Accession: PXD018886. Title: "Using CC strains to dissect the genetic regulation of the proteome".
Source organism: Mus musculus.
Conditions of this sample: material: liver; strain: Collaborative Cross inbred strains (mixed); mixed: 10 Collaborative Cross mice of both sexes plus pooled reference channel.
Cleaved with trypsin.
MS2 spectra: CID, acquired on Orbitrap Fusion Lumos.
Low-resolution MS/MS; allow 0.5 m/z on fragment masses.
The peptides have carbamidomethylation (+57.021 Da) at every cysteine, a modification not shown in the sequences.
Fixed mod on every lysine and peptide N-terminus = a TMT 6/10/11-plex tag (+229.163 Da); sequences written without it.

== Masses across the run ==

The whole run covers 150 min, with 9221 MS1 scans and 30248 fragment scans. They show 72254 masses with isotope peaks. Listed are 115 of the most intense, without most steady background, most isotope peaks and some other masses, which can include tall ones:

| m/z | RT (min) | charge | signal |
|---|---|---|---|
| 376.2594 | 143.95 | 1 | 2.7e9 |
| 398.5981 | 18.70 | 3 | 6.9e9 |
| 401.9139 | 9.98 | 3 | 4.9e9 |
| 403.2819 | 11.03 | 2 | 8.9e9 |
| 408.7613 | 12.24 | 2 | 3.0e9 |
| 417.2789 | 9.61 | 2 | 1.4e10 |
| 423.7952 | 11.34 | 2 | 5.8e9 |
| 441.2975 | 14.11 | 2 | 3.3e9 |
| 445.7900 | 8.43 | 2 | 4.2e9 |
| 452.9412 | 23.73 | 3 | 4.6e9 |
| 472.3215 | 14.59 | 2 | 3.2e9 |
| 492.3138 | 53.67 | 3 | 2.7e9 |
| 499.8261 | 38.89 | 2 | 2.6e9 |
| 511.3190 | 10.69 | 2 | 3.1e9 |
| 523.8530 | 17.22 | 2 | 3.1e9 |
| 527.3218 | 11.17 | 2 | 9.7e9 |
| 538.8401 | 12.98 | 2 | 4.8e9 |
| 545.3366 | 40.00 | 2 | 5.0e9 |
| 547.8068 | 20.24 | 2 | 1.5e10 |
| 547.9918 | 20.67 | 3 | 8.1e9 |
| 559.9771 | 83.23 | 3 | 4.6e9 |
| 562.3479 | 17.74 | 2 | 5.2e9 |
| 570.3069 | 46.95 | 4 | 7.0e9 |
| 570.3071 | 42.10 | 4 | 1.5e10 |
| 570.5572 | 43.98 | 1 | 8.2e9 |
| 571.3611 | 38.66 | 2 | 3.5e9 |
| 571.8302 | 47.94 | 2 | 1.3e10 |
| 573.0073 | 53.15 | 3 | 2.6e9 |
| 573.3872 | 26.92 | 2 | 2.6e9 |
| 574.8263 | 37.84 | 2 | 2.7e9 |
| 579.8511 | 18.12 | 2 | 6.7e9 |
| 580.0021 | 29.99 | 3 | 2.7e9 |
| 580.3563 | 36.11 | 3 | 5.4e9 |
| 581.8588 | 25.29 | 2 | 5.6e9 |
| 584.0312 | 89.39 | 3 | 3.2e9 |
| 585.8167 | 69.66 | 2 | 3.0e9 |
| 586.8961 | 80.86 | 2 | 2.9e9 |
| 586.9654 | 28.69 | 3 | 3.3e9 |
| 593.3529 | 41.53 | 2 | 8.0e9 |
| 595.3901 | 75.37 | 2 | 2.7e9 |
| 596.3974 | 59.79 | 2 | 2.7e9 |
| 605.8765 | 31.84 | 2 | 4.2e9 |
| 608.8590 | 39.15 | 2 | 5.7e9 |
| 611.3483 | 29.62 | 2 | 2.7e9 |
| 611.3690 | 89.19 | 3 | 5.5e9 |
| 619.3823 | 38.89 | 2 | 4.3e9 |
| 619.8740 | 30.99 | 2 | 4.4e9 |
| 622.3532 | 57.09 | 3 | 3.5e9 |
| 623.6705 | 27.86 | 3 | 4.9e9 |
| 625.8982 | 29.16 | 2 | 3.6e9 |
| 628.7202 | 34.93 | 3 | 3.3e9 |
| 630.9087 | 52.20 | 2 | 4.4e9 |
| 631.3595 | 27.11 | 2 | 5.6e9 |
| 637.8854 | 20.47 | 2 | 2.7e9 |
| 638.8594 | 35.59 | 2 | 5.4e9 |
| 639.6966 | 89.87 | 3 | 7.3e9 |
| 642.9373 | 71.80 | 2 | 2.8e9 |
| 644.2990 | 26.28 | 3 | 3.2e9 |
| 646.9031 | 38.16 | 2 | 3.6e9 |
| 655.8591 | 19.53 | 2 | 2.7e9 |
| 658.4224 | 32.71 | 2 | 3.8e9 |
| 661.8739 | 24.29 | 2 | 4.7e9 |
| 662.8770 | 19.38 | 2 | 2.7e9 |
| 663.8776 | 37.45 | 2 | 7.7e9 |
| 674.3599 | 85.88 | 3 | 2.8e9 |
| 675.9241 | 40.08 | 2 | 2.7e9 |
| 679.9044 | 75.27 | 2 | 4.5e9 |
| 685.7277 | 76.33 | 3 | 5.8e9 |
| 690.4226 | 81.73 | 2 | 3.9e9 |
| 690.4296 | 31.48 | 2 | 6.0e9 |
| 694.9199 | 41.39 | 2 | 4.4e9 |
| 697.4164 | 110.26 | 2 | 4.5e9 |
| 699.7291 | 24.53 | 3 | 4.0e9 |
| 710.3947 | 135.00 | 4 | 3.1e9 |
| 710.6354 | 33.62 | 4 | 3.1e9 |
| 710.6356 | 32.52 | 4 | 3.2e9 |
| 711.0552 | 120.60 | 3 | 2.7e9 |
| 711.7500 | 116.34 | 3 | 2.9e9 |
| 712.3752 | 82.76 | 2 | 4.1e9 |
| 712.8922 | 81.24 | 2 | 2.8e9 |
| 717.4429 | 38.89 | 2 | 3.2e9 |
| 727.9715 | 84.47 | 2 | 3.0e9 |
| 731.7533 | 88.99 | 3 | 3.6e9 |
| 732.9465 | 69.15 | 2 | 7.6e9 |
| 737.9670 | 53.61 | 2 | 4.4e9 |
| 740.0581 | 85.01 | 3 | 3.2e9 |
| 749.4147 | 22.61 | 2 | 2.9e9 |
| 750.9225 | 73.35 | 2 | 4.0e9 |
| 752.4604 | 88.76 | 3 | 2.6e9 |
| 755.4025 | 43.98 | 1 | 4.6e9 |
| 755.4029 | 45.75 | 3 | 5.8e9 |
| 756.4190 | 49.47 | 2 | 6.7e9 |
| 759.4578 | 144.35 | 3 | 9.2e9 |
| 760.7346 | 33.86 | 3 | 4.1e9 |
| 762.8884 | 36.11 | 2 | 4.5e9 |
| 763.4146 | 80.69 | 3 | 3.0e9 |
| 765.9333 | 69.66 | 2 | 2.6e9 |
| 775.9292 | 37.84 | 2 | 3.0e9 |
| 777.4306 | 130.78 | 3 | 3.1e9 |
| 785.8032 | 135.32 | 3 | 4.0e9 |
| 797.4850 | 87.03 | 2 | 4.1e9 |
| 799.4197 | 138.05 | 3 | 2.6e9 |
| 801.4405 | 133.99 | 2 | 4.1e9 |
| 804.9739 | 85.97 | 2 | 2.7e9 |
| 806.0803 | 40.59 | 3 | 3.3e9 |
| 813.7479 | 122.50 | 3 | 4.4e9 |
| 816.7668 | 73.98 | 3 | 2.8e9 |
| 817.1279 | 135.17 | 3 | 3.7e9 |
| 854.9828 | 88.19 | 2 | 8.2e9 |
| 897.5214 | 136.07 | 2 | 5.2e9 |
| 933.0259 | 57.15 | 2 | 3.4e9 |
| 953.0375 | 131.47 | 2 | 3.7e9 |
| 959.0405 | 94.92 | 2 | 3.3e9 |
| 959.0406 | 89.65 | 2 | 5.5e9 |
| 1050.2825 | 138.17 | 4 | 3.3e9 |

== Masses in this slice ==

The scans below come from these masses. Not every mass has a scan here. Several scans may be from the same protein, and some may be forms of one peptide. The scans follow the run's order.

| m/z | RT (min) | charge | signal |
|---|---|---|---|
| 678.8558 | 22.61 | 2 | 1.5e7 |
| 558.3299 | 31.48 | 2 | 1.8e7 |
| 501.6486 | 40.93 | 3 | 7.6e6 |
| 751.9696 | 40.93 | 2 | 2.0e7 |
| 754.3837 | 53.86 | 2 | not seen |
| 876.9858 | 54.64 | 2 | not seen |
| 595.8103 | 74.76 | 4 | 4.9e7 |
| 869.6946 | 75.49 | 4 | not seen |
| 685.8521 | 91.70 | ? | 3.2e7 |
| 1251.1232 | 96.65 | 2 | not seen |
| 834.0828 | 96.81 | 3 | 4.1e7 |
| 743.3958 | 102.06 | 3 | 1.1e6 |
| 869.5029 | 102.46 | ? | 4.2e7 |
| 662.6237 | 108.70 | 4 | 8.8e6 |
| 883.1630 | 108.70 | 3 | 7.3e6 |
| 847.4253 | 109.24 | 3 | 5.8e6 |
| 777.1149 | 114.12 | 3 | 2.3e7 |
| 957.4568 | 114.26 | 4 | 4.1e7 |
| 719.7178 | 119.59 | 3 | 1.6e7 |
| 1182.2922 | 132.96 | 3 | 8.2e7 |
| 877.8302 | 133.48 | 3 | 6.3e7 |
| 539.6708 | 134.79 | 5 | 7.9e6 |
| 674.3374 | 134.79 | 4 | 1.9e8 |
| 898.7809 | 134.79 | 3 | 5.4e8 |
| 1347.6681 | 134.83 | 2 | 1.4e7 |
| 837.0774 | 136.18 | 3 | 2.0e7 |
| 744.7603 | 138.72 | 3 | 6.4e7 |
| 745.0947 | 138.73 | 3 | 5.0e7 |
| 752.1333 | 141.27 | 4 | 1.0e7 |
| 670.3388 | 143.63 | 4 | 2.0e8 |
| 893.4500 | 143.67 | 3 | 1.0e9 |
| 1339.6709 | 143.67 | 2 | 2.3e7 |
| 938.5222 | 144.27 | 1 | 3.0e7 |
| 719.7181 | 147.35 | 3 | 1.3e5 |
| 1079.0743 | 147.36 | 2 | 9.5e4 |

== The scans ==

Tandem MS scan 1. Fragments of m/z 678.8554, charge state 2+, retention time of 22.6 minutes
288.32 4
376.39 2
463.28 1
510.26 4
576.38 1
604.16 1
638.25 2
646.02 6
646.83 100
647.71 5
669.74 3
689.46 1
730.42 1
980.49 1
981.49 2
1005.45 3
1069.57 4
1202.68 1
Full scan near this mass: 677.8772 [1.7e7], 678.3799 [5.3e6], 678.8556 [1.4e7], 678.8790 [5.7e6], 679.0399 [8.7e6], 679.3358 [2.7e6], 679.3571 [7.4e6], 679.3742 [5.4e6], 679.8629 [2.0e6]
Ions assigned: [(288.32, "y2"), (1069.57, "b7"), (669.74, "precursor-H2O^2")]
Match: M(+15.99)AESLYEIR [fairly confident]
Source protein: Transmembrane 9 superfamily member 1 (Tm9sf1, Q9DBU0)

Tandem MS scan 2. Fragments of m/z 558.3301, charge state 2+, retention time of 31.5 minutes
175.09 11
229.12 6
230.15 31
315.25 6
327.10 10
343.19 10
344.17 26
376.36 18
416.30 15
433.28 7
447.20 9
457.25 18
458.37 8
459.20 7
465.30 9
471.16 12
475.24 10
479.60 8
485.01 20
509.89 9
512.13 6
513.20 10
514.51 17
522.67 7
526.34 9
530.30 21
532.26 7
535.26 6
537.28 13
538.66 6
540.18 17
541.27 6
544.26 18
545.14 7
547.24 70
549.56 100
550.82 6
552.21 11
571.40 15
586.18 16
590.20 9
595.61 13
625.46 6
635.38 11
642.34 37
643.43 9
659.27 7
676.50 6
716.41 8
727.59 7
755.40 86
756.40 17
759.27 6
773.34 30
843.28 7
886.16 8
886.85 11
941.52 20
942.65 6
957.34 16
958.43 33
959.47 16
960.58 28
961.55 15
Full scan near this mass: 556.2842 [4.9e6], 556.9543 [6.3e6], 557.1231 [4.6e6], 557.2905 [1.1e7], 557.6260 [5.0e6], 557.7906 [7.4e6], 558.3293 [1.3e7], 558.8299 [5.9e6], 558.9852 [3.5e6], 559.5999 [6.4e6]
Ions assigned: [(175.09, "y1"), (659.27, "y5"), (773.34, "y6"), (343.19, "b1"), (457.25, "b2"), (571.40, "b3"), (642.34, "b4"), (755.40, "b5"), (941.52, "b6"), (344.17, "y2-NH3"), (625.46, "b4-NH3"), (315.25, "a1"), (549.56, "precursor-H2O^2"), (643.43, "b4 13C"), (756.40, "b5 13C"), (942.65, "b6 13C")]
Match: LNNAIWR [confident]
Source protein: Carbohydrate-responsive element-binding protein (Mlxipl, Q99MZ3) (or a close relative)

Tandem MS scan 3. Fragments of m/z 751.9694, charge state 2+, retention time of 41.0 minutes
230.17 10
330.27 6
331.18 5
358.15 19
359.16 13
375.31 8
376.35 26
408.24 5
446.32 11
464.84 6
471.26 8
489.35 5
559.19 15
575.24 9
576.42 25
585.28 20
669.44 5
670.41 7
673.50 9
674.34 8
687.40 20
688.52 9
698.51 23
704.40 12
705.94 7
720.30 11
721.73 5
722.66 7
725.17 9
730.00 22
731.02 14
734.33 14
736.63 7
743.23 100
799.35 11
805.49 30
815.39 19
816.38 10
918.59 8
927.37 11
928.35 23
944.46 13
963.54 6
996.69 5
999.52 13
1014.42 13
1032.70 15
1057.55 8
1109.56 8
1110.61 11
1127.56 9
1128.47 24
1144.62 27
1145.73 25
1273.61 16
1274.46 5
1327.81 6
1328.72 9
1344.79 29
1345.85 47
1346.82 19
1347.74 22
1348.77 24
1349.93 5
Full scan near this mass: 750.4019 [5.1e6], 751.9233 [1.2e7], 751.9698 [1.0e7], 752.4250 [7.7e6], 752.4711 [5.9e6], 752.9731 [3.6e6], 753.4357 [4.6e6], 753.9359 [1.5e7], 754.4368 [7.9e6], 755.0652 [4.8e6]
Ions assigned: [(376.35, "y1"), (489.35, "y2"), (576.42, "y3"), (704.40, "y4"), (805.49, "y5"), (918.59, "y6"), (1032.70, "y7"), (1145.73, "y8"), (471.26, "b2"), (585.28, "b3"), (698.51, "b4"), (1127.56, "b8"), (687.40, "y4-NH3"), (996.69, "b7-H2O"), (1109.56, "b8-H2O"), (1110.61, "b8-NH3"), (330.27, "a1"), (670.41, "a4"), (743.23, "precursor-H2O^2"), (688.52, "y4-NH3 13C")]
Match: QLNITQSIK [confident]
Source protein: PHD finger protein 3 (Phf3, B2RQG2)

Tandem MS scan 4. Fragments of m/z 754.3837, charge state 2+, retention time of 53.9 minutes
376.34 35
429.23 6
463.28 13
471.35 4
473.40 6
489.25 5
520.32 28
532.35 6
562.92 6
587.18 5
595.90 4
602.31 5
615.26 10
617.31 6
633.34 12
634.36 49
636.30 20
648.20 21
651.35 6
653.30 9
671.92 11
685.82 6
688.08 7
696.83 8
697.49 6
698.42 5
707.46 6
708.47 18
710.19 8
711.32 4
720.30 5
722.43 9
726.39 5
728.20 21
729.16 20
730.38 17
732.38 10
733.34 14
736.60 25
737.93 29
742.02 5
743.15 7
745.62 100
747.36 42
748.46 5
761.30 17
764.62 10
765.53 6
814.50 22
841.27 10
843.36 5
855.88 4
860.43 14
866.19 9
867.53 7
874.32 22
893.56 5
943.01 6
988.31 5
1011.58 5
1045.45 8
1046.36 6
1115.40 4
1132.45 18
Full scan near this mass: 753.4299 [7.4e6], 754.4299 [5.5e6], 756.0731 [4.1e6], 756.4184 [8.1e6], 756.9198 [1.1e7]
Ions assigned: none made
Match: unknown

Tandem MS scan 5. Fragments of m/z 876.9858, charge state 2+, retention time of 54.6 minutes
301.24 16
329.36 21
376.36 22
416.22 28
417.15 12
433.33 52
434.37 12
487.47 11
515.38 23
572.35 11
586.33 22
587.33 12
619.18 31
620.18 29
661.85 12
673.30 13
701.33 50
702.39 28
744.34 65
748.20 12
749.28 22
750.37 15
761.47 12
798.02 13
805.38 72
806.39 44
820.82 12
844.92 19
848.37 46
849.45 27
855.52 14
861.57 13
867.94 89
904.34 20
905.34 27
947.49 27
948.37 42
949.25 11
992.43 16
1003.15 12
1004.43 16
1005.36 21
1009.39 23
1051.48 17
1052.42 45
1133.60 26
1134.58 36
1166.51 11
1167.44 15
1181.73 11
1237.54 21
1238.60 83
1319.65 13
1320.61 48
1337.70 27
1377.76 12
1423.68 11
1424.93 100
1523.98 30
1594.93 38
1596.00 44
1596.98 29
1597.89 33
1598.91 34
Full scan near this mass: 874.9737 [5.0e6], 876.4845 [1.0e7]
Ions assigned: none made
Match: no confident match

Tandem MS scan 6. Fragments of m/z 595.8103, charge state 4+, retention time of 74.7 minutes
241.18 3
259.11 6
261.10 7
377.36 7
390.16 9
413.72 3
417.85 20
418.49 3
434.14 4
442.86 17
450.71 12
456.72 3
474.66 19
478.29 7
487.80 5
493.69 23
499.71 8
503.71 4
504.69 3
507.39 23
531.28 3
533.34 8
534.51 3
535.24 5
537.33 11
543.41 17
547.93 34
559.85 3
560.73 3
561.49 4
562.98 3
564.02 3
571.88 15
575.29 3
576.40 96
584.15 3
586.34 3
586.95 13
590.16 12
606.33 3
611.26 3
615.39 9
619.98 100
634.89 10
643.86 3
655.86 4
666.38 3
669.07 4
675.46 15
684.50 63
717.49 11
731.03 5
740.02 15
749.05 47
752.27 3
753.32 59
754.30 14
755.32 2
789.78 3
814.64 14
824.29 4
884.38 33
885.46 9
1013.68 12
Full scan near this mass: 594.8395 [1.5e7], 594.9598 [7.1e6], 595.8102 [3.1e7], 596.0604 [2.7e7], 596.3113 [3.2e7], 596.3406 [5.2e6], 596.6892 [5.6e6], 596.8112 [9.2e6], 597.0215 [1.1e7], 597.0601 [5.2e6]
Ions assigned: [(417.85, "y5^2"), (547.93, "y7^2"), (576.40, "y8^2"), (619.98, "y9^2"), (684.50, "y10^2"), (749.05, "y11^2"), (814.64, "y12^2"), (543.41, "y12^3"), (434.14, "b2"), (533.34, "b3"), (590.16, "b4"), (753.32, "b5"), (884.38, "b6"), (442.86, "b6^2"), (1013.68, "b7"), (507.39, "b7^2"), (571.88, "b8^2"), (615.39, "b9^2"), (717.49, "b11^2"), (675.46, "y10-H2O^2"), (740.02, "y11-H2O^2"), (634.89, "b10-H2O^2"), (259.11, "a1"), (534.51, "b3 13C"), (754.30, "b5 13C"), (885.46, "b6 13C")]
Match: GFVGYMEESGFLPHSHK [confident]
Source protein: Transmembrane 9 superfamily member 1 (Tm9sf1, Q9DBU0)

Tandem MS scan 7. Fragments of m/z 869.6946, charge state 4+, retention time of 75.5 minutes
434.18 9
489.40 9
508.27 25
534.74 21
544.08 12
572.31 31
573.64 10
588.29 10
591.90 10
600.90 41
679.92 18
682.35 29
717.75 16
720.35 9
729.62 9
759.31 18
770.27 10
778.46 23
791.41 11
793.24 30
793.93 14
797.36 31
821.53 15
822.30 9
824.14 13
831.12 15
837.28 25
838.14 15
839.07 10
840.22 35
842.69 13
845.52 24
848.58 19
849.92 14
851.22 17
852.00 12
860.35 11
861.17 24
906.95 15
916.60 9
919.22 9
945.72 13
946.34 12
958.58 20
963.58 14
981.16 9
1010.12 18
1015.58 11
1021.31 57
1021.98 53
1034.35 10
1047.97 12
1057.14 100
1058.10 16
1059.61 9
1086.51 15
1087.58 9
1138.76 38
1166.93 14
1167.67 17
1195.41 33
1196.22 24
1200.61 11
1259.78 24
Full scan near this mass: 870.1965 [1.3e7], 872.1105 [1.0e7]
Ions assigned: [(489.40, "y2"), (729.62, "y12^2"), (849.92, "y15^2"), (906.95, "y16^2"), (1021.31, "y18^2"), (1057.14, "y19^2"), (1138.76, "y20^2"), (1259.78, "y24^2"), (840.22, "y24^3"), (588.29, "b4"), (845.52, "b6"), (958.58, "b7"), (1015.58, "b8"), (1086.51, "b9"), (572.31, "b10^2"), (1200.61, "b11"), (600.90, "b11^2"), (1010.12, "b19^2"), (1059.61, "b20^2"), (1195.41, "y22^2 or b23-H2O^2"), (1087.58, "b9 13C")]
Match: VGDSPCIGAGGYADNNLGAVSTTGHGESILK [confident]
Source protein: Isoaspartyl peptidase/L-asparaginase (Asrgl1, Q8C0M9)

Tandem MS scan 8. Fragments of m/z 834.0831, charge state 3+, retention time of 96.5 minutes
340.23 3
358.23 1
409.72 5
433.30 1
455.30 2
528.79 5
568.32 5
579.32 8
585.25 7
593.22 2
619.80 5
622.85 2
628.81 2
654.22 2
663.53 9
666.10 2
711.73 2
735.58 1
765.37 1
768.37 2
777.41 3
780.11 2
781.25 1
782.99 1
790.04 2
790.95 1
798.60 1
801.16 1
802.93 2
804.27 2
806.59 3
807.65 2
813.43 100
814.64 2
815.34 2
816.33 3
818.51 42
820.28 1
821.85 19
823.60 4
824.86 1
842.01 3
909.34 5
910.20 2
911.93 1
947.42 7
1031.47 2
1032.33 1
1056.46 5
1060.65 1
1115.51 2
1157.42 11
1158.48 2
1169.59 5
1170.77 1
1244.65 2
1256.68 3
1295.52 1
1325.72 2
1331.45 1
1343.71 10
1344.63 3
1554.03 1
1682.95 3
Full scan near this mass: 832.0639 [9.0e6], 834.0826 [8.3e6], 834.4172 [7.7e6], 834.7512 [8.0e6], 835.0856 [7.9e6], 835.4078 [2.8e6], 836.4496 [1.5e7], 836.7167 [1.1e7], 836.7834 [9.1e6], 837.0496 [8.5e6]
Ions assigned: [(818.51, "y8"), (409.72, "y8^2"), (947.42, "y9"), (1157.42, "y11"), (579.32, "y11^2"), (455.30, "b2"), (568.32, "b3"), (1056.46, "b7"), (528.79, "b7^2"), (1169.59, "b8"), (1256.68, "b9"), (1343.71, "b10"), (777.41, "b12^2"), (1682.95, "b13"), (842.01, "b13^2"), (1325.72, "b10-H2O"), (663.53, "b10-H2O^2"), (768.37, "b12-H2O^2"), (1158.48, "y11 13C"), (1170.77, "b8 13C"), (1344.63, "b10 13C")]
Match: QPLPDEFLSSPLEPGACNGSR [confident]
Source protein: Ubiquitin carboxyl-terminal hydrolase 4 (Usp4, P35123)

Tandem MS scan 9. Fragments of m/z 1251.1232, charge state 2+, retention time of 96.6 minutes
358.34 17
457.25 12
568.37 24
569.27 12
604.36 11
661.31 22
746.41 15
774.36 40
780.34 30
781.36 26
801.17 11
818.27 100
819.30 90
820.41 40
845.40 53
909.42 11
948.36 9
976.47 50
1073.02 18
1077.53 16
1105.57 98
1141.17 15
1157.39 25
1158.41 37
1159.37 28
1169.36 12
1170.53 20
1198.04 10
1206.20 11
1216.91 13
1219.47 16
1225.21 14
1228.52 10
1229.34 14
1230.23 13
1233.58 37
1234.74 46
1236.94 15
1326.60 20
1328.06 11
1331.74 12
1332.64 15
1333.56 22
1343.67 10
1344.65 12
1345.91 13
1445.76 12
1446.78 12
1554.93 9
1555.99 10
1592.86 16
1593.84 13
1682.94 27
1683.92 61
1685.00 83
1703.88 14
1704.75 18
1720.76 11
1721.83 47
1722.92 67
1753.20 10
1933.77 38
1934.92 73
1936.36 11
Against scan 8, this peptide measures about 1.00 Da heavier. Shared peaks include that scan's b3, b8, b10 and b13.
Ions assigned: [(948.36, "y9"), (1158.41, "y11"), (1332.64, "y13"), (1445.76, "y14"), (1592.86, "y15"), (1721.83, "y16"), (1933.77, "y18"), (358.34, "b1"), (568.37, "b3"), (780.34, "b5"), (909.42, "b6"), (1169.36, "b8"), (1343.67, "b10"), (1682.94, "b13"), (1704.75, "y16-NH3"), (1326.60, "b10-NH3"), (1228.52, "y12-NH3 or a9"), (569.27, "b3 13C"), (1159.37, "y11 13C"), (1446.78, "y14 13C"), (1593.84, "y15 13C")]
Match: QPLPDEFLSSPLEPGACN(+0.98)GSR [fairly confident]
Source protein: Ubiquitin carboxyl-terminal hydrolase 4 (Usp4, P35123)

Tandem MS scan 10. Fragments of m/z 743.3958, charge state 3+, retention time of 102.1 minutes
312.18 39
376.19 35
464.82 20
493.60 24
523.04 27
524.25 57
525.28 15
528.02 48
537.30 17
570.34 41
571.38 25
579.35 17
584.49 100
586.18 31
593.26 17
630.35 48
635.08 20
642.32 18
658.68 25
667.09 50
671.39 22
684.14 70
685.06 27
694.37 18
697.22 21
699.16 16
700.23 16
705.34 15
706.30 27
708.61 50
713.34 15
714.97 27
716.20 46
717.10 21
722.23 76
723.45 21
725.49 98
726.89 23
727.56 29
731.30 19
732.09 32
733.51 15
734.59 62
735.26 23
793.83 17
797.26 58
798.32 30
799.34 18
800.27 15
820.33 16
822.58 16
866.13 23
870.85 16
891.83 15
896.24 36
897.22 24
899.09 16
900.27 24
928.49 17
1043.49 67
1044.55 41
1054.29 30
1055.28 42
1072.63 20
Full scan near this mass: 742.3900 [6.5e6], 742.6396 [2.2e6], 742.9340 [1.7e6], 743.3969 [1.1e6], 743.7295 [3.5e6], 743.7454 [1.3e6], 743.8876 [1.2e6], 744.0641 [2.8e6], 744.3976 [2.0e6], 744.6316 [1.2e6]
Ions assigned: [(312.18, "y2"), (524.25, "y4"), (684.14, "y5"), (797.26, "y6"), (1043.49, "y8"), (570.34, "b3"), (671.39, "b4"), (928.49, "b6"), (1072.63, "b8"), (593.26, "b9^2"), (667.09, "b10^2"), (716.20, "b11^2"), (584.49, "b9-H2O^2"), (525.28, "y4 13C"), (685.06, "y5 13C"), (798.32, "y6 13C"), (1044.55, "y8 13C")]
Match: NLLTQEGSIFVLCPDHR [confident]
Source protein: SH3 domain and tetratricopeptide repeats 1 (Sh3tc1, G3X9F6)

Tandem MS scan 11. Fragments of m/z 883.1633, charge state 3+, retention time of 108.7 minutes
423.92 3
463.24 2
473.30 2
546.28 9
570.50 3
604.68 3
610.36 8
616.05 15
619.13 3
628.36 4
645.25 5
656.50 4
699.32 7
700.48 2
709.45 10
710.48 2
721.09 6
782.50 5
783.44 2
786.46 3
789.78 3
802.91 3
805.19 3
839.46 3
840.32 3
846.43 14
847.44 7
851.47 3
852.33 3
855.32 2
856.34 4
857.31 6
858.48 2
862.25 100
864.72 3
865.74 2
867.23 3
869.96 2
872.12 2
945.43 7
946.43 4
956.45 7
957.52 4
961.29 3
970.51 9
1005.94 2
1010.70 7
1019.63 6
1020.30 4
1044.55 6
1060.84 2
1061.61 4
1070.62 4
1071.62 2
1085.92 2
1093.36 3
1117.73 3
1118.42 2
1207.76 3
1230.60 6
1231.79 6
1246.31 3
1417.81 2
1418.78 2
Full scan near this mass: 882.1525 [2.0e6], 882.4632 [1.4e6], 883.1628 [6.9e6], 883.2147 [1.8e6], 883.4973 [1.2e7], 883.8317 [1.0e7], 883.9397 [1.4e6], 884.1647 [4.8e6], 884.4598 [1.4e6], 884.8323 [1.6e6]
Ions assigned: [(463.24, "y2"), (846.43, "y5"), (945.43, "y6"), (1044.55, "y7"), (1417.81, "y10"), (1117.73, "y18^2"), (628.36, "b4"), (699.32, "b5"), (786.46, "b6"), (956.45, "b8"), (1070.62, "b9"), (1230.60, "b10"), (616.05, "b10^2"), (970.51, "b16^2"), (1019.63, "b17^2"), (839.46, "b7-H2O"), (709.45, "y4 or y10^2"), (700.48, "b5 13C"), (847.44, "y5 13C"), (946.43, "y6 13C"), (957.52, "b8 13C"), (1071.62, "b9 13C"), (1418.78, "y10 13C")]
Match: AITIASAVNCPLYVVHVM(+15.99)SK [confident]
Source protein: Dihydropyrimidinase (Dpys, Q9EQF5)

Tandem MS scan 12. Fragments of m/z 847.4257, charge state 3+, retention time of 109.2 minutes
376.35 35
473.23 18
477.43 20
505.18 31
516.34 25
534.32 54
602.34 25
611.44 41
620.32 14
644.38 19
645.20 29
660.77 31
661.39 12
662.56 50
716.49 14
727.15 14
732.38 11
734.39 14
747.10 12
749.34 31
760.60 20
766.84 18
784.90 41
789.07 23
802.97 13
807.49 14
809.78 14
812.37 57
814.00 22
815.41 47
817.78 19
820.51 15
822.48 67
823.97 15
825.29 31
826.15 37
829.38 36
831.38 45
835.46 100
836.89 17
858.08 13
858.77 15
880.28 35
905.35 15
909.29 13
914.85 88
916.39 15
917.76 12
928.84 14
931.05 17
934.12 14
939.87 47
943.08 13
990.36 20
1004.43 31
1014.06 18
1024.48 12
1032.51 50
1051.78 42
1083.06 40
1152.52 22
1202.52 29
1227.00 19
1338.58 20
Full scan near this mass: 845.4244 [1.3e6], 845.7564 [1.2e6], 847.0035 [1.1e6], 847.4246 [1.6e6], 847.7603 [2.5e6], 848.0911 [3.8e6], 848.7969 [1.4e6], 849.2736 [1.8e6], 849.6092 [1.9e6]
Ions assigned: [(376.35, "y1"), (534.32, "y3"), (662.56, "y4"), (825.29, "y5"), (1202.52, "y8"), (831.38, "y13^2"), (505.18, "b2"), (602.34, "b3"), (749.34, "b4"), (880.28, "b5"), (1024.48, "b7"), (1152.52, "b8"), (620.32, "b9^2"), (1338.58, "b10"), (727.15, "b11^2"), (784.90, "b12^2"), (858.77, "b13^2"), (939.87, "b14^2"), (1004.43, "b15^2"), (1032.51, "b16^2"), (1083.06, "b17^2"), (516.34, "y3-H2O"), (644.38, "y4-H2O"), (807.49, "y5-H2O"), (732.38, "b4-NH3"), (611.44, "b9-H2O^2"), (660.77, "b10-H2O^2"), (931.05, "b14-H2O^2"), (477.43, "y2 or a2")]
Match: QFPFMGSQSVDDFYQGTK [confident]
Source protein: Dihydropyrimidinase (Dpys, Q9EQF5)

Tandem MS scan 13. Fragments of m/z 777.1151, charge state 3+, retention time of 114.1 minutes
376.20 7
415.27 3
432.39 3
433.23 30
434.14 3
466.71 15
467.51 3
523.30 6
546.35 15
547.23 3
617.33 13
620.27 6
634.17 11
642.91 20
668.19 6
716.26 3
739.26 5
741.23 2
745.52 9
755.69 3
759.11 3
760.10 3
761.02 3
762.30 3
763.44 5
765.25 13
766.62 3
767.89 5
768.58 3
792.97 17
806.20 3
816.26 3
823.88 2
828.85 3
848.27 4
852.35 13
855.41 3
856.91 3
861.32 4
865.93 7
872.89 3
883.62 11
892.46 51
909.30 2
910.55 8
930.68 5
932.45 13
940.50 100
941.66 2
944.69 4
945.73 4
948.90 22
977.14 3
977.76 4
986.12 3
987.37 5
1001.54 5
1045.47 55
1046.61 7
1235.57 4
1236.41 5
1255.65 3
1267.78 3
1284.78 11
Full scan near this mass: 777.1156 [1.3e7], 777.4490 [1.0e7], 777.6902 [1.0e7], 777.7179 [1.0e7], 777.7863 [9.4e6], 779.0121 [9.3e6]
Ions assigned: [(376.20, "y1"), (433.23, "y2"), (546.35, "y3"), (617.33, "y4"), (745.52, "y5"), (1284.78, "y11"), (642.91, "y11^2"), (855.41, "y15^2"), (620.27, "b3"), (932.45, "b6"), (466.71, "b6^2"), (1045.47, "b7"), (1255.65, "b9"), (792.97, "b13^2"), (856.91, "b14^2"), (892.46, "b15^2"), (948.90, "b16^2"), (415.27, "y2-H2O"), (910.55, "y16-H2O^2"), (883.62, "b15-H2O^2"), (940.50, "b16-H2O^2"), (434.14, "y2 13C"), (547.23, "y3 13C"), (1046.61, "b7 13C")]
Match: DFQLQALPLSGNAQALGK [confident]
Source protein: Diacylglycerol kinase theta (Dgkq, Q6P5E8)

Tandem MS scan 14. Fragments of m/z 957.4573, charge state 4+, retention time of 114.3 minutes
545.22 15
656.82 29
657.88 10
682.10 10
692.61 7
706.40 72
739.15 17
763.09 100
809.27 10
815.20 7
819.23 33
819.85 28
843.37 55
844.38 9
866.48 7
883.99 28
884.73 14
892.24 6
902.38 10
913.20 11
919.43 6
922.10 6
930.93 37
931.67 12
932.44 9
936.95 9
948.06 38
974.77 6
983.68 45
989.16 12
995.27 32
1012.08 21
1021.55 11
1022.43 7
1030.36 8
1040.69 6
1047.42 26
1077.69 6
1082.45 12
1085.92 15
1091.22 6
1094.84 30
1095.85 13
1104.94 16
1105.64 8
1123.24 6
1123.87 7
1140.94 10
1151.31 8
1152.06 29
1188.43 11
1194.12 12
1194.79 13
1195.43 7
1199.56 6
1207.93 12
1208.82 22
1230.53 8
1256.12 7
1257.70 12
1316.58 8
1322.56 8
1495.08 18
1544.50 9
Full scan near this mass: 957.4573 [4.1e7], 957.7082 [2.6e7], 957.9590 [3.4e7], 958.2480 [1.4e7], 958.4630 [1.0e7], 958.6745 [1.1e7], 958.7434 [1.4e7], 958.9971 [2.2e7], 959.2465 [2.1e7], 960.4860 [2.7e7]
Ions assigned: none made
Match: unassigned

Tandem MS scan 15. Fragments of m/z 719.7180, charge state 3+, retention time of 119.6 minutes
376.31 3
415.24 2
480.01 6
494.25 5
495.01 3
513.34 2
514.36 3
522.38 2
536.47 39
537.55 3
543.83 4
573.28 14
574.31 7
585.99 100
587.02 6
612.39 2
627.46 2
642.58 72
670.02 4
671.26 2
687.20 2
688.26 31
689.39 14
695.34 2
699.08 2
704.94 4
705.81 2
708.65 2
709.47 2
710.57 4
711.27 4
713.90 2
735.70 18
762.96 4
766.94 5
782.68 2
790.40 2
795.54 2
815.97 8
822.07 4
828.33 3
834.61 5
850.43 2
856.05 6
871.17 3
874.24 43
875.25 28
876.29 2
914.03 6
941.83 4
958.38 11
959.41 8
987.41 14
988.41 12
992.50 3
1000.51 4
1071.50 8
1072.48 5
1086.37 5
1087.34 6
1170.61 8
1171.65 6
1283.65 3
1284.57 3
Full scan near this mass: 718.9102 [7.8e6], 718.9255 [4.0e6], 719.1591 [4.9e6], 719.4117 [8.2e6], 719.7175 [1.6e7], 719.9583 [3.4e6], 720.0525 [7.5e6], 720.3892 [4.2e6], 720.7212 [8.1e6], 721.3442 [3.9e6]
Ions assigned: [(573.28, "y5"), (688.26, "y6"), (874.24, "y7"), (987.41, "y8"), (543.83, "y9^2"), (513.34, "b3"), (958.38, "b8"), (1071.50, "b9"), (536.47, "b9^2"), (1170.61, "b10"), (585.99, "b10^2"), (1283.65, "b11"), (642.58, "b11^2"), (735.70, "b12^2"), (574.31, "y5 13C"), (689.39, "y6 13C"), (875.25, "y7 13C"), (959.41, "b8 13C"), (1072.48, "b9 13C"), (1171.65, "b10 13C")]
Match: IAVGSDADIVIWDPEATR [fairly confident]
Source protein: Dihydropyrimidinase (Dpys, Q9EQF5)

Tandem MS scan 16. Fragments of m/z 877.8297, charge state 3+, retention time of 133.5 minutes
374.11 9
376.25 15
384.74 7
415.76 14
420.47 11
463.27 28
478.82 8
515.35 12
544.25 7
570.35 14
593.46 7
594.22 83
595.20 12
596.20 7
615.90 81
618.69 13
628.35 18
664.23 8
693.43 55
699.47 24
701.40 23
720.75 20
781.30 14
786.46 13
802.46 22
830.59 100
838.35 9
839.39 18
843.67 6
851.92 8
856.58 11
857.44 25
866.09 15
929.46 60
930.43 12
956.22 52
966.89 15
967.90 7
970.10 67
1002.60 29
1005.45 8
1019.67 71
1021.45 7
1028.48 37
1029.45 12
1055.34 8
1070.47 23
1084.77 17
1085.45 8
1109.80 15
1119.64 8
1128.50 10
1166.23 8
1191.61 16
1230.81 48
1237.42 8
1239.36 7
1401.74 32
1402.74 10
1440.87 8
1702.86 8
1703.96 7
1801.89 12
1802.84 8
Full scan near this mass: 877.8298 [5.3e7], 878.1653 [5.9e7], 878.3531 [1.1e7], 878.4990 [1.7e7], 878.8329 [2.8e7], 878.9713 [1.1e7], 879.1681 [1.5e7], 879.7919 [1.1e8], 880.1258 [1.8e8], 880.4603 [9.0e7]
Relative to scan 11, the neutral mass is about 16.00 Da lighter. Recurring here: scan 11's b5, b6, b9, b10, b10^2, b16^2, b17^2 and y2. Shifted by that mass, divided by the ion's charge: that scan's y5 to 830.59, y6 to 929.46, y7 to 1028.48, y10 to 1401.74, y18^2 to 1109.80.
Ions assigned: [(376.25, "y1"), (463.27, "y2"), (594.22, "y3"), (693.43, "y4"), (830.59, "y5"), (415.76, "y5^2"), (929.46, "y6"), (1028.48, "y7"), (1191.61, "y8"), (1401.74, "y10"), (701.40, "y10^2"), (781.30, "y11^2"), (838.35, "y12^2"), (966.89, "y15^2"), (1002.60, "y16^2"), (1109.80, "y18^2"), (1166.23, "y19^2"), (515.35, "b3"), (628.35, "b4"), (699.47, "b5"), (786.46, "b6"), (857.44, "b7"), (478.82, "b8^2"), (1070.47, "b9"), (1230.81, "b10"), (615.90, "b10^2"), (664.23, "b11^2"), (1440.87, "b12"), (720.75, "b12^2"), (802.46, "b13^2"), (1702.86, "b14"), (851.92, "b14^2"), (1801.89, "b15"), (970.10, "b16^2"), (1019.67, "b17^2"), (1085.45, "b18^2"), (1128.50, "b19^2"), (839.39, "b7-H2O"), (1119.64, "b19-H2O^2"), (595.20, "y3 13C"), (930.43, "y6 13C"), (1029.45, "y7 13C"), (1402.74, "y10 13C"), (1703.96, "b14 13C"), (1802.84, "b15 13C")]
Match: AITIASAVNCPLYVVHVMSK [confident]
Source protein: Dihydropyrimidinase (Dpys, Q9EQF5)

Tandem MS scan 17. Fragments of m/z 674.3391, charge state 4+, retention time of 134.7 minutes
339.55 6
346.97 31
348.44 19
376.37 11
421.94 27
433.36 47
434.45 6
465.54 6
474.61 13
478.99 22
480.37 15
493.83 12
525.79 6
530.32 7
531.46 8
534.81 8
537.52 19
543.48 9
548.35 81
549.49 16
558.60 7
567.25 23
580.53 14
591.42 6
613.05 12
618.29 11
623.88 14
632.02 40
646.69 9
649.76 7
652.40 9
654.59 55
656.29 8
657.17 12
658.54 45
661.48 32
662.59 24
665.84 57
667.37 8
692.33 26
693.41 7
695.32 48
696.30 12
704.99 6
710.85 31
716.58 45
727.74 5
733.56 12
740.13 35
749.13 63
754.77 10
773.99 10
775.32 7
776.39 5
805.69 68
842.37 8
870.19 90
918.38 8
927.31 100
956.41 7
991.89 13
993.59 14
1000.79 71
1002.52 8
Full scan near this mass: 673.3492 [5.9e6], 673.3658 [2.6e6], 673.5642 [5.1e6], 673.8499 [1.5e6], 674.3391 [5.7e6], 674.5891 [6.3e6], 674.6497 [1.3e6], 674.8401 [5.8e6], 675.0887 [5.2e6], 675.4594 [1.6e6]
Ions assigned: [(376.37, "y1"), (433.36, "y2"), (548.35, "y3"), (695.32, "y4"), (348.44, "y4^2"), (842.37, "y5"), (421.94, "y5^2"), (956.41, "y6"), (478.99, "y6^2"), (543.48, "y7^2"), (480.37, "b2"), (692.33, "b4"), (346.97, "b4^2"), (567.25, "b8^2"), (632.02, "b9^2"), (749.13, "b11^2"), (805.69, "b12^2"), (870.19, "b13^2"), (927.31, "b14^2"), (1000.79, "b15^2"), (530.32, "y3-H2O"), (434.45, "y2 13C"), (549.49, "y3 13C"), (693.41, "b4 13C"), (696.30, "y4 13C")]
Match: LHPDPGTWESFLENFM(+15.99)DGK [confident]
Source protein: Sulfotransferase (Sult1a1, E9QNL5)

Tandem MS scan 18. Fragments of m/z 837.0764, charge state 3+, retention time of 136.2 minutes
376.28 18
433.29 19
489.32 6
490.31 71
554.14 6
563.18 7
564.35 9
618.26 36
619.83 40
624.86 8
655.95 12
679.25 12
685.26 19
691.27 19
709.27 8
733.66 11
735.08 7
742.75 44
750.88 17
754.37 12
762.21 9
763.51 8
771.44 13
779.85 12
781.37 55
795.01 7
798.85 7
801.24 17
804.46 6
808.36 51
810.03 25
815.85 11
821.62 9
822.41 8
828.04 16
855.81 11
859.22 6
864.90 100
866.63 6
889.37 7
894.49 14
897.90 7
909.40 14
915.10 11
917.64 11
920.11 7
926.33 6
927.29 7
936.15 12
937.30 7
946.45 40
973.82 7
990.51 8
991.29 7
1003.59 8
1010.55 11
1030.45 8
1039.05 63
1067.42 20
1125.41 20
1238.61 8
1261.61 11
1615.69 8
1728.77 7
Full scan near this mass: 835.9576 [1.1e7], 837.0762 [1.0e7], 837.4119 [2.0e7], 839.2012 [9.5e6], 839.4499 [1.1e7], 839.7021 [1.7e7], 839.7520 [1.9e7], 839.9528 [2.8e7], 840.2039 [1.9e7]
Ions assigned: [(376.28, "y1"), (433.29, "y2"), (490.31, "y3"), (618.26, "y4"), (781.37, "y5"), (894.49, "y6"), (801.24, "y12^2"), (909.40, "b6"), (1125.41, "b8"), (563.18, "b8^2"), (1238.61, "b9"), (619.83, "b9^2"), (685.26, "b10^2"), (742.75, "b11^2"), (1615.69, "b12"), (808.36, "b12^2"), (1728.77, "b13"), (864.90, "b13^2"), (946.45, "b14^2"), (1010.55, "b15^2"), (1039.05, "b16^2"), (1067.42, "b17^2"), (855.81, "b13-H2O^2")]
Match: SGTTWM(+15.99)SEIMDMIYQGGK [confident]
Source protein: Sulfotransferase (Sult1a1, E9QNL5)

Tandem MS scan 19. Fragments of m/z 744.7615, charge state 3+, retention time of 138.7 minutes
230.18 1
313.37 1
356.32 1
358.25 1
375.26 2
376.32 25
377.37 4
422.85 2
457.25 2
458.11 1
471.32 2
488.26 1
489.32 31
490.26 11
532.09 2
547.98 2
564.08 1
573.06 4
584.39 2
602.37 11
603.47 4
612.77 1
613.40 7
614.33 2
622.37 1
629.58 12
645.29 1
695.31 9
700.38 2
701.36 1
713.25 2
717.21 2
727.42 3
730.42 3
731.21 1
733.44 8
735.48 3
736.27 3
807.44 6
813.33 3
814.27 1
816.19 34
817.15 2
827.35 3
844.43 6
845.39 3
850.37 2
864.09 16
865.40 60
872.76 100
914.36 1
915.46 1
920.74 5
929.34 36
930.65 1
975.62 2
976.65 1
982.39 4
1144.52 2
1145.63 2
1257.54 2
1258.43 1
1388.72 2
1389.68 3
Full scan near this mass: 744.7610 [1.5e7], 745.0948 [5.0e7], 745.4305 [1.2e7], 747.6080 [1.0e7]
Ions assigned: [(376.32, "y1"), (489.32, "y2"), (730.42, "y4"), (844.43, "y5"), (975.62, "y6"), (613.40, "b4"), (813.33, "b6"), (1144.52, "b9"), (573.06, "b9^2"), (1257.54, "b10"), (629.58, "b10^2"), (1388.72, "b11"), (695.31, "b11^2"), (816.19, "b13^2"), (872.76, "b14^2"), (929.34, "b15^2"), (471.32, "y2-H2O"), (602.37, "y3 or y8^2"), (377.37, "y1 13C"), (490.26, "y2 13C"), (614.33, "b4 13C"), (814.27, "b6 13C"), (845.39, "y5 13C"), (976.65, "y6 13C"), (1258.43, "b10 13C")]
Match: QVGVSLTDDLMNQLLK [confident]
Source protein: FAST kinase domain-containing protein 5, mitochondrial (Fastkd5, Q7TMV3)

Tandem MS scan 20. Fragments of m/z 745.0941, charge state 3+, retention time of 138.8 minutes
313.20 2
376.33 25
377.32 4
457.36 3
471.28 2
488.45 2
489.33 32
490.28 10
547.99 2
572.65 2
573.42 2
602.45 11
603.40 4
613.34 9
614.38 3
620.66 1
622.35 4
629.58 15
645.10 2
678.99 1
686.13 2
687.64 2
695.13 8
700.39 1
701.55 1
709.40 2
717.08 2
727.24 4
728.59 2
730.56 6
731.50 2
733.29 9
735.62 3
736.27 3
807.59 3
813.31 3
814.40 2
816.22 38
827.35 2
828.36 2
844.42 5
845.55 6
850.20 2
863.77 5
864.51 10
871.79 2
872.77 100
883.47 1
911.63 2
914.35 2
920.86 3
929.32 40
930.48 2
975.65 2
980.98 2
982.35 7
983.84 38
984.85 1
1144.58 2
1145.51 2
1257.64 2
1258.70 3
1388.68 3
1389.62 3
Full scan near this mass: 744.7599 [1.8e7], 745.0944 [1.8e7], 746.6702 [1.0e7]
Ions assigned: [(376.33, "y1"), (489.33, "y2"), (730.56, "y4"), (844.42, "y5"), (975.65, "y6"), (457.36, "b2"), (613.34, "b4"), (813.31, "b6"), (1144.58, "b9"), (1257.64, "b10"), (629.58, "b10^2"), (1388.68, "b11"), (695.13, "b11^2"), (816.22, "b13^2"), (872.77, "b14^2"), (929.32, "b15^2"), (471.28, "y2-H2O"), (602.45, "y3 or y8^2"), (377.32, "y1 13C"), (490.28, "y2 13C"), (614.38, "b4 13C"), (731.50, "y4 13C"), (814.40, "b6 13C"), (1389.62, "b11 13C")]
Match: QVGVSLTDDLMNQLLK with an M+1 precursor [confident]
Source protein: FAST kinase domain-containing protein 5, mitochondrial (Fastkd5, Q7TMV3)

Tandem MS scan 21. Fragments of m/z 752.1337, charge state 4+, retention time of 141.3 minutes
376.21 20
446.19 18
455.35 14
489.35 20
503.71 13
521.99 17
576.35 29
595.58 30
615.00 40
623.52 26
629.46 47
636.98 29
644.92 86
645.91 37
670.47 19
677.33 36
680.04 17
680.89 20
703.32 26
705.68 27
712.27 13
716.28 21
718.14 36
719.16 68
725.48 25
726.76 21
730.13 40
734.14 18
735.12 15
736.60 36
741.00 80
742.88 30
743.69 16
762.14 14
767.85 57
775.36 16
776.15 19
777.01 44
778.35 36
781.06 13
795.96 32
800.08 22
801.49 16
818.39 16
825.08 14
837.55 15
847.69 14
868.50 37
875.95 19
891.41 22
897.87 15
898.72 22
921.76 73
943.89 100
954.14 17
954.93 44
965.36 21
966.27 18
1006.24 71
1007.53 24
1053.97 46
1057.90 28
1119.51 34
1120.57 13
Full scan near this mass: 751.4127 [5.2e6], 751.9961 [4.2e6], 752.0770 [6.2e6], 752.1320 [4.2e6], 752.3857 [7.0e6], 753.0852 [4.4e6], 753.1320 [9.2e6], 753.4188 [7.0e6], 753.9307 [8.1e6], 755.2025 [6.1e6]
Ions assigned: none made
Match: no reliable match

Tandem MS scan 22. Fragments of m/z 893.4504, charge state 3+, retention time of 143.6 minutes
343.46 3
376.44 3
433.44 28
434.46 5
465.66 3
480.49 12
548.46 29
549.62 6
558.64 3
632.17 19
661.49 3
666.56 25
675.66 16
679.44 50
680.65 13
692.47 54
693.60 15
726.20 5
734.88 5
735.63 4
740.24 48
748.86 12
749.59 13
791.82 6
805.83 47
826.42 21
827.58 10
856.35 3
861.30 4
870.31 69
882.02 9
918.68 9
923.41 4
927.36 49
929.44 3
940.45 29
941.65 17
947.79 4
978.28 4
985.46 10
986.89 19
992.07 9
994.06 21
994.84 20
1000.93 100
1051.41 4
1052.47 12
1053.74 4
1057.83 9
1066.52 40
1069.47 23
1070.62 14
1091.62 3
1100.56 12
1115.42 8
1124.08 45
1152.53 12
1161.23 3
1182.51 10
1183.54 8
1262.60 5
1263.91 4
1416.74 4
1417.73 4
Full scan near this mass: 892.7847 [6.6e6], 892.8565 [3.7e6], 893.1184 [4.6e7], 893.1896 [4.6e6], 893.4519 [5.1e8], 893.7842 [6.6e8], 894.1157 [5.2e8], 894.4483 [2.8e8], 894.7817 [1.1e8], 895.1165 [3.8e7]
Compared with scan 17, this peptide measures about 16.00 Da lighter. Recurring here: scan 17's b11^2, b12^2, b13^2, b14^2, b15^2, y1, y2 and y3. Shifted by that mass: scan 17's y4 to 679.44, y5 to 826.42, y6 to 940.45.
Ions assigned: [(376.44, "y1"), (433.44, "y2"), (548.46, "y3"), (679.44, "y4"), (826.42, "y5"), (940.45, "y6"), (1069.47, "y7"), (1182.51, "y8"), (1416.74, "y10"), (994.06, "y15^2"), (343.46, "b1"), (480.49, "b2"), (692.47, "b4"), (947.79, "b7"), (1262.60, "b9"), (632.17, "b9^2"), (675.66, "b10^2"), (748.86, "b11^2"), (805.83, "b12^2"), (870.31, "b13^2"), (927.36, "b14^2"), (1000.93, "b15^2"), (1152.53, "b18^2"), (661.49, "y4-H2O"), (1052.47, "y7-NH3"), (929.44, "b7-H2O"), (666.56, "b10-H2O^2"), (740.24, "b11-H2O^2"), (434.46, "y2 13C"), (549.62, "y3 13C"), (693.60, "b4 13C"), (827.58, "y5 13C"), (1070.62, "y7 13C"), (1183.54, "y8 13C"), (1417.73, "y10 13C")]
Match: LHPDPGTWESFLENFMDGK [confident]
Source protein: Sulfotransferase (Sult1a1, E9QNL5)

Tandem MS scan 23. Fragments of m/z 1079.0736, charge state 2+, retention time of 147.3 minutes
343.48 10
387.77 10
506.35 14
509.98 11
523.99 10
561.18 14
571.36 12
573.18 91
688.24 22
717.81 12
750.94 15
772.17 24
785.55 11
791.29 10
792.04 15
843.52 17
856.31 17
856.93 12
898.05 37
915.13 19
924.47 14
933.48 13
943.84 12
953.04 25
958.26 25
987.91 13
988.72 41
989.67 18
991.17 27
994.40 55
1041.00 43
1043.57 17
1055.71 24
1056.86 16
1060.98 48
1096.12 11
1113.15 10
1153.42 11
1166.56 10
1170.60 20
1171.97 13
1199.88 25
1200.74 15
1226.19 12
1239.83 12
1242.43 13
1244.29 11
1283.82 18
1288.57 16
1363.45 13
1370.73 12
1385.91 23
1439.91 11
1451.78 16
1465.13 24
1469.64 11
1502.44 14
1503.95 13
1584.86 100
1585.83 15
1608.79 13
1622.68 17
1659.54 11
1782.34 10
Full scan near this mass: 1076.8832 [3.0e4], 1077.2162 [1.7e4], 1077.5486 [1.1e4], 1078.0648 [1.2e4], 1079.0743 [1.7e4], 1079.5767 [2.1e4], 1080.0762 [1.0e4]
Same neutral mass as scan 15, in a different charge state, but 28 min later. The peaks in common include scan 15's b8, b10, b11, y5 and y6.
Ions assigned: [(573.18, "y5"), (688.24, "y6"), (1385.91, "y12"), (750.94, "y13^2"), (343.48, "b1"), (772.17, "b6"), (843.52, "b7"), (958.26, "b8"), (1170.60, "b10"), (1283.82, "b11"), (1469.64, "b12"), (1584.86, "b13"), (856.31, "y7-H2O"), (1451.78, "b12-H2O"), (1585.83, "b13 13C")]
Match: IAVGSDADIVIWDPEATR [confident]
Source protein: Dihydropyrimidinase (Dpys, Q9EQF5)

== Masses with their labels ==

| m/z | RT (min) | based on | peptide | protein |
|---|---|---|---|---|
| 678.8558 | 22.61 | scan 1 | M(+15.99)AESLYEIR | Tm9sf1 |
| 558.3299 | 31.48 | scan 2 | LNNAIWR | Mlxipl (or a close relative) |
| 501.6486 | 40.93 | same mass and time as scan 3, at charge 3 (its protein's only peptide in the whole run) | QLNITQSIK | Phf3 (rests on one peptide) |
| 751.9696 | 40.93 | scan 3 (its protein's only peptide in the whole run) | QLNITQSIK | Phf3 (rests on one peptide) |
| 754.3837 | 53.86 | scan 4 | unlabelled | - |
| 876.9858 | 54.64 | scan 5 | unlabelled | - |
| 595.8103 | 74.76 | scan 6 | GFVGYMEESGFLPHSHK | Tm9sf1 |
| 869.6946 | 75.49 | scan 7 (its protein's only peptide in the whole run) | VGDSPCIGAGGYADNNLGAVSTTGHGESILK | Asrgl1 (rests on one peptide) |
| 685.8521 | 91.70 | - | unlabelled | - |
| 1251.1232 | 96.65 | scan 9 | QPLPDEFLSSPLEPGACN(+0.98)GSR | Usp4 |
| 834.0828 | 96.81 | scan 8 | QPLPDEFLSSPLEPGACNGSR | Usp4 |
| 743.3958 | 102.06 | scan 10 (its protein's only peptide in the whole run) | NLLTQEGSIFVLCPDHR | Sh3tc1 (rests on one peptide) |
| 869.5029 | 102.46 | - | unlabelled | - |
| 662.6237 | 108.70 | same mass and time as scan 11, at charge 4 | AITIASAVNCPLYVVHVM(+15.99)SK | Dpys |
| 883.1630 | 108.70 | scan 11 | AITIASAVNCPLYVVHVM(+15.99)SK | Dpys |
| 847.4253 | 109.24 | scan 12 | QFPFMGSQSVDDFYQGTK | Dpys |
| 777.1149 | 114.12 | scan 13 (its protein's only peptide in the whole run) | DFQLQALPLSGNAQALGK | Dgkq (rests on one peptide) |
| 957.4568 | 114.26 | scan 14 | unlabelled | - |
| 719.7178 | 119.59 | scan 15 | IAVGSDADIVIWDPEATR | Dpys |
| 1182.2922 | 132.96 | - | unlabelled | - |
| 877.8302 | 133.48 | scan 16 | AITIASAVNCPLYVVHVMSK | Dpys |
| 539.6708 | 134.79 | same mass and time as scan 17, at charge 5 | LHPDPGTWESFLENFM(+15.99)DGK | Sult1a1 |
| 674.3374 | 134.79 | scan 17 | LHPDPGTWESFLENFM(+15.99)DGK | Sult1a1 |
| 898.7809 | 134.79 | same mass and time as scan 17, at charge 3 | LHPDPGTWESFLENFM(+15.99)DGK | Sult1a1 |
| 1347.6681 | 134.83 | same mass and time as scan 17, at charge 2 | LHPDPGTWESFLENFM(+15.99)DGK | Sult1a1 |
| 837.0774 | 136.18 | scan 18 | SGTTWM(+15.99)SEIMDMIYQGGK | Sult1a1 |
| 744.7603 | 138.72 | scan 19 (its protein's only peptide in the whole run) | QVGVSLTDDLMNQLLK | Fastkd5 (rests on one peptide) |
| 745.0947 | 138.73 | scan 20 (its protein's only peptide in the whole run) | QVGVSLTDDLMNQLLK with an M+1 precursor | Fastkd5 (rests on one peptide) |
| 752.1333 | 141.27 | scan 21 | unlabelled | - |
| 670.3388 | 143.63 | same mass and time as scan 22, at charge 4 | LHPDPGTWESFLENFMDGK | Sult1a1 |
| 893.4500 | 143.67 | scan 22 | LHPDPGTWESFLENFMDGK | Sult1a1 |
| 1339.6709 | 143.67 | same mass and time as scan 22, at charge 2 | LHPDPGTWESFLENFMDGK | Sult1a1 |
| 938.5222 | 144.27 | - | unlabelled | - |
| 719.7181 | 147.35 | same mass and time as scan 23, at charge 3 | IAVGSDADIVIWDPEATR | Dpys |
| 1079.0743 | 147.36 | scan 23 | IAVGSDADIVIWDPEATR | Dpys |

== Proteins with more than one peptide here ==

- Scans 1 and 6: 2 peptides of Transmembrane 9 superfamily member 1 (Tm9sf1, Q9DBU0). These scans cover residues 88-96 and 140-156 of its 606 residues.
- Scans 11, 12, 15, 16 and 23: 3 peptides of Dihydropyrimidinase (Dpys, Q9EQF5). These scans cover residues 71-88, 233-252 and 395-412 of its 519 residues.
- Scans 17, 18 and 22: 2 peptides of Sulfotransferase (Sult1a1, E9QNL5). These scans cover residues 52-69 and 151-169 of its 298 residues.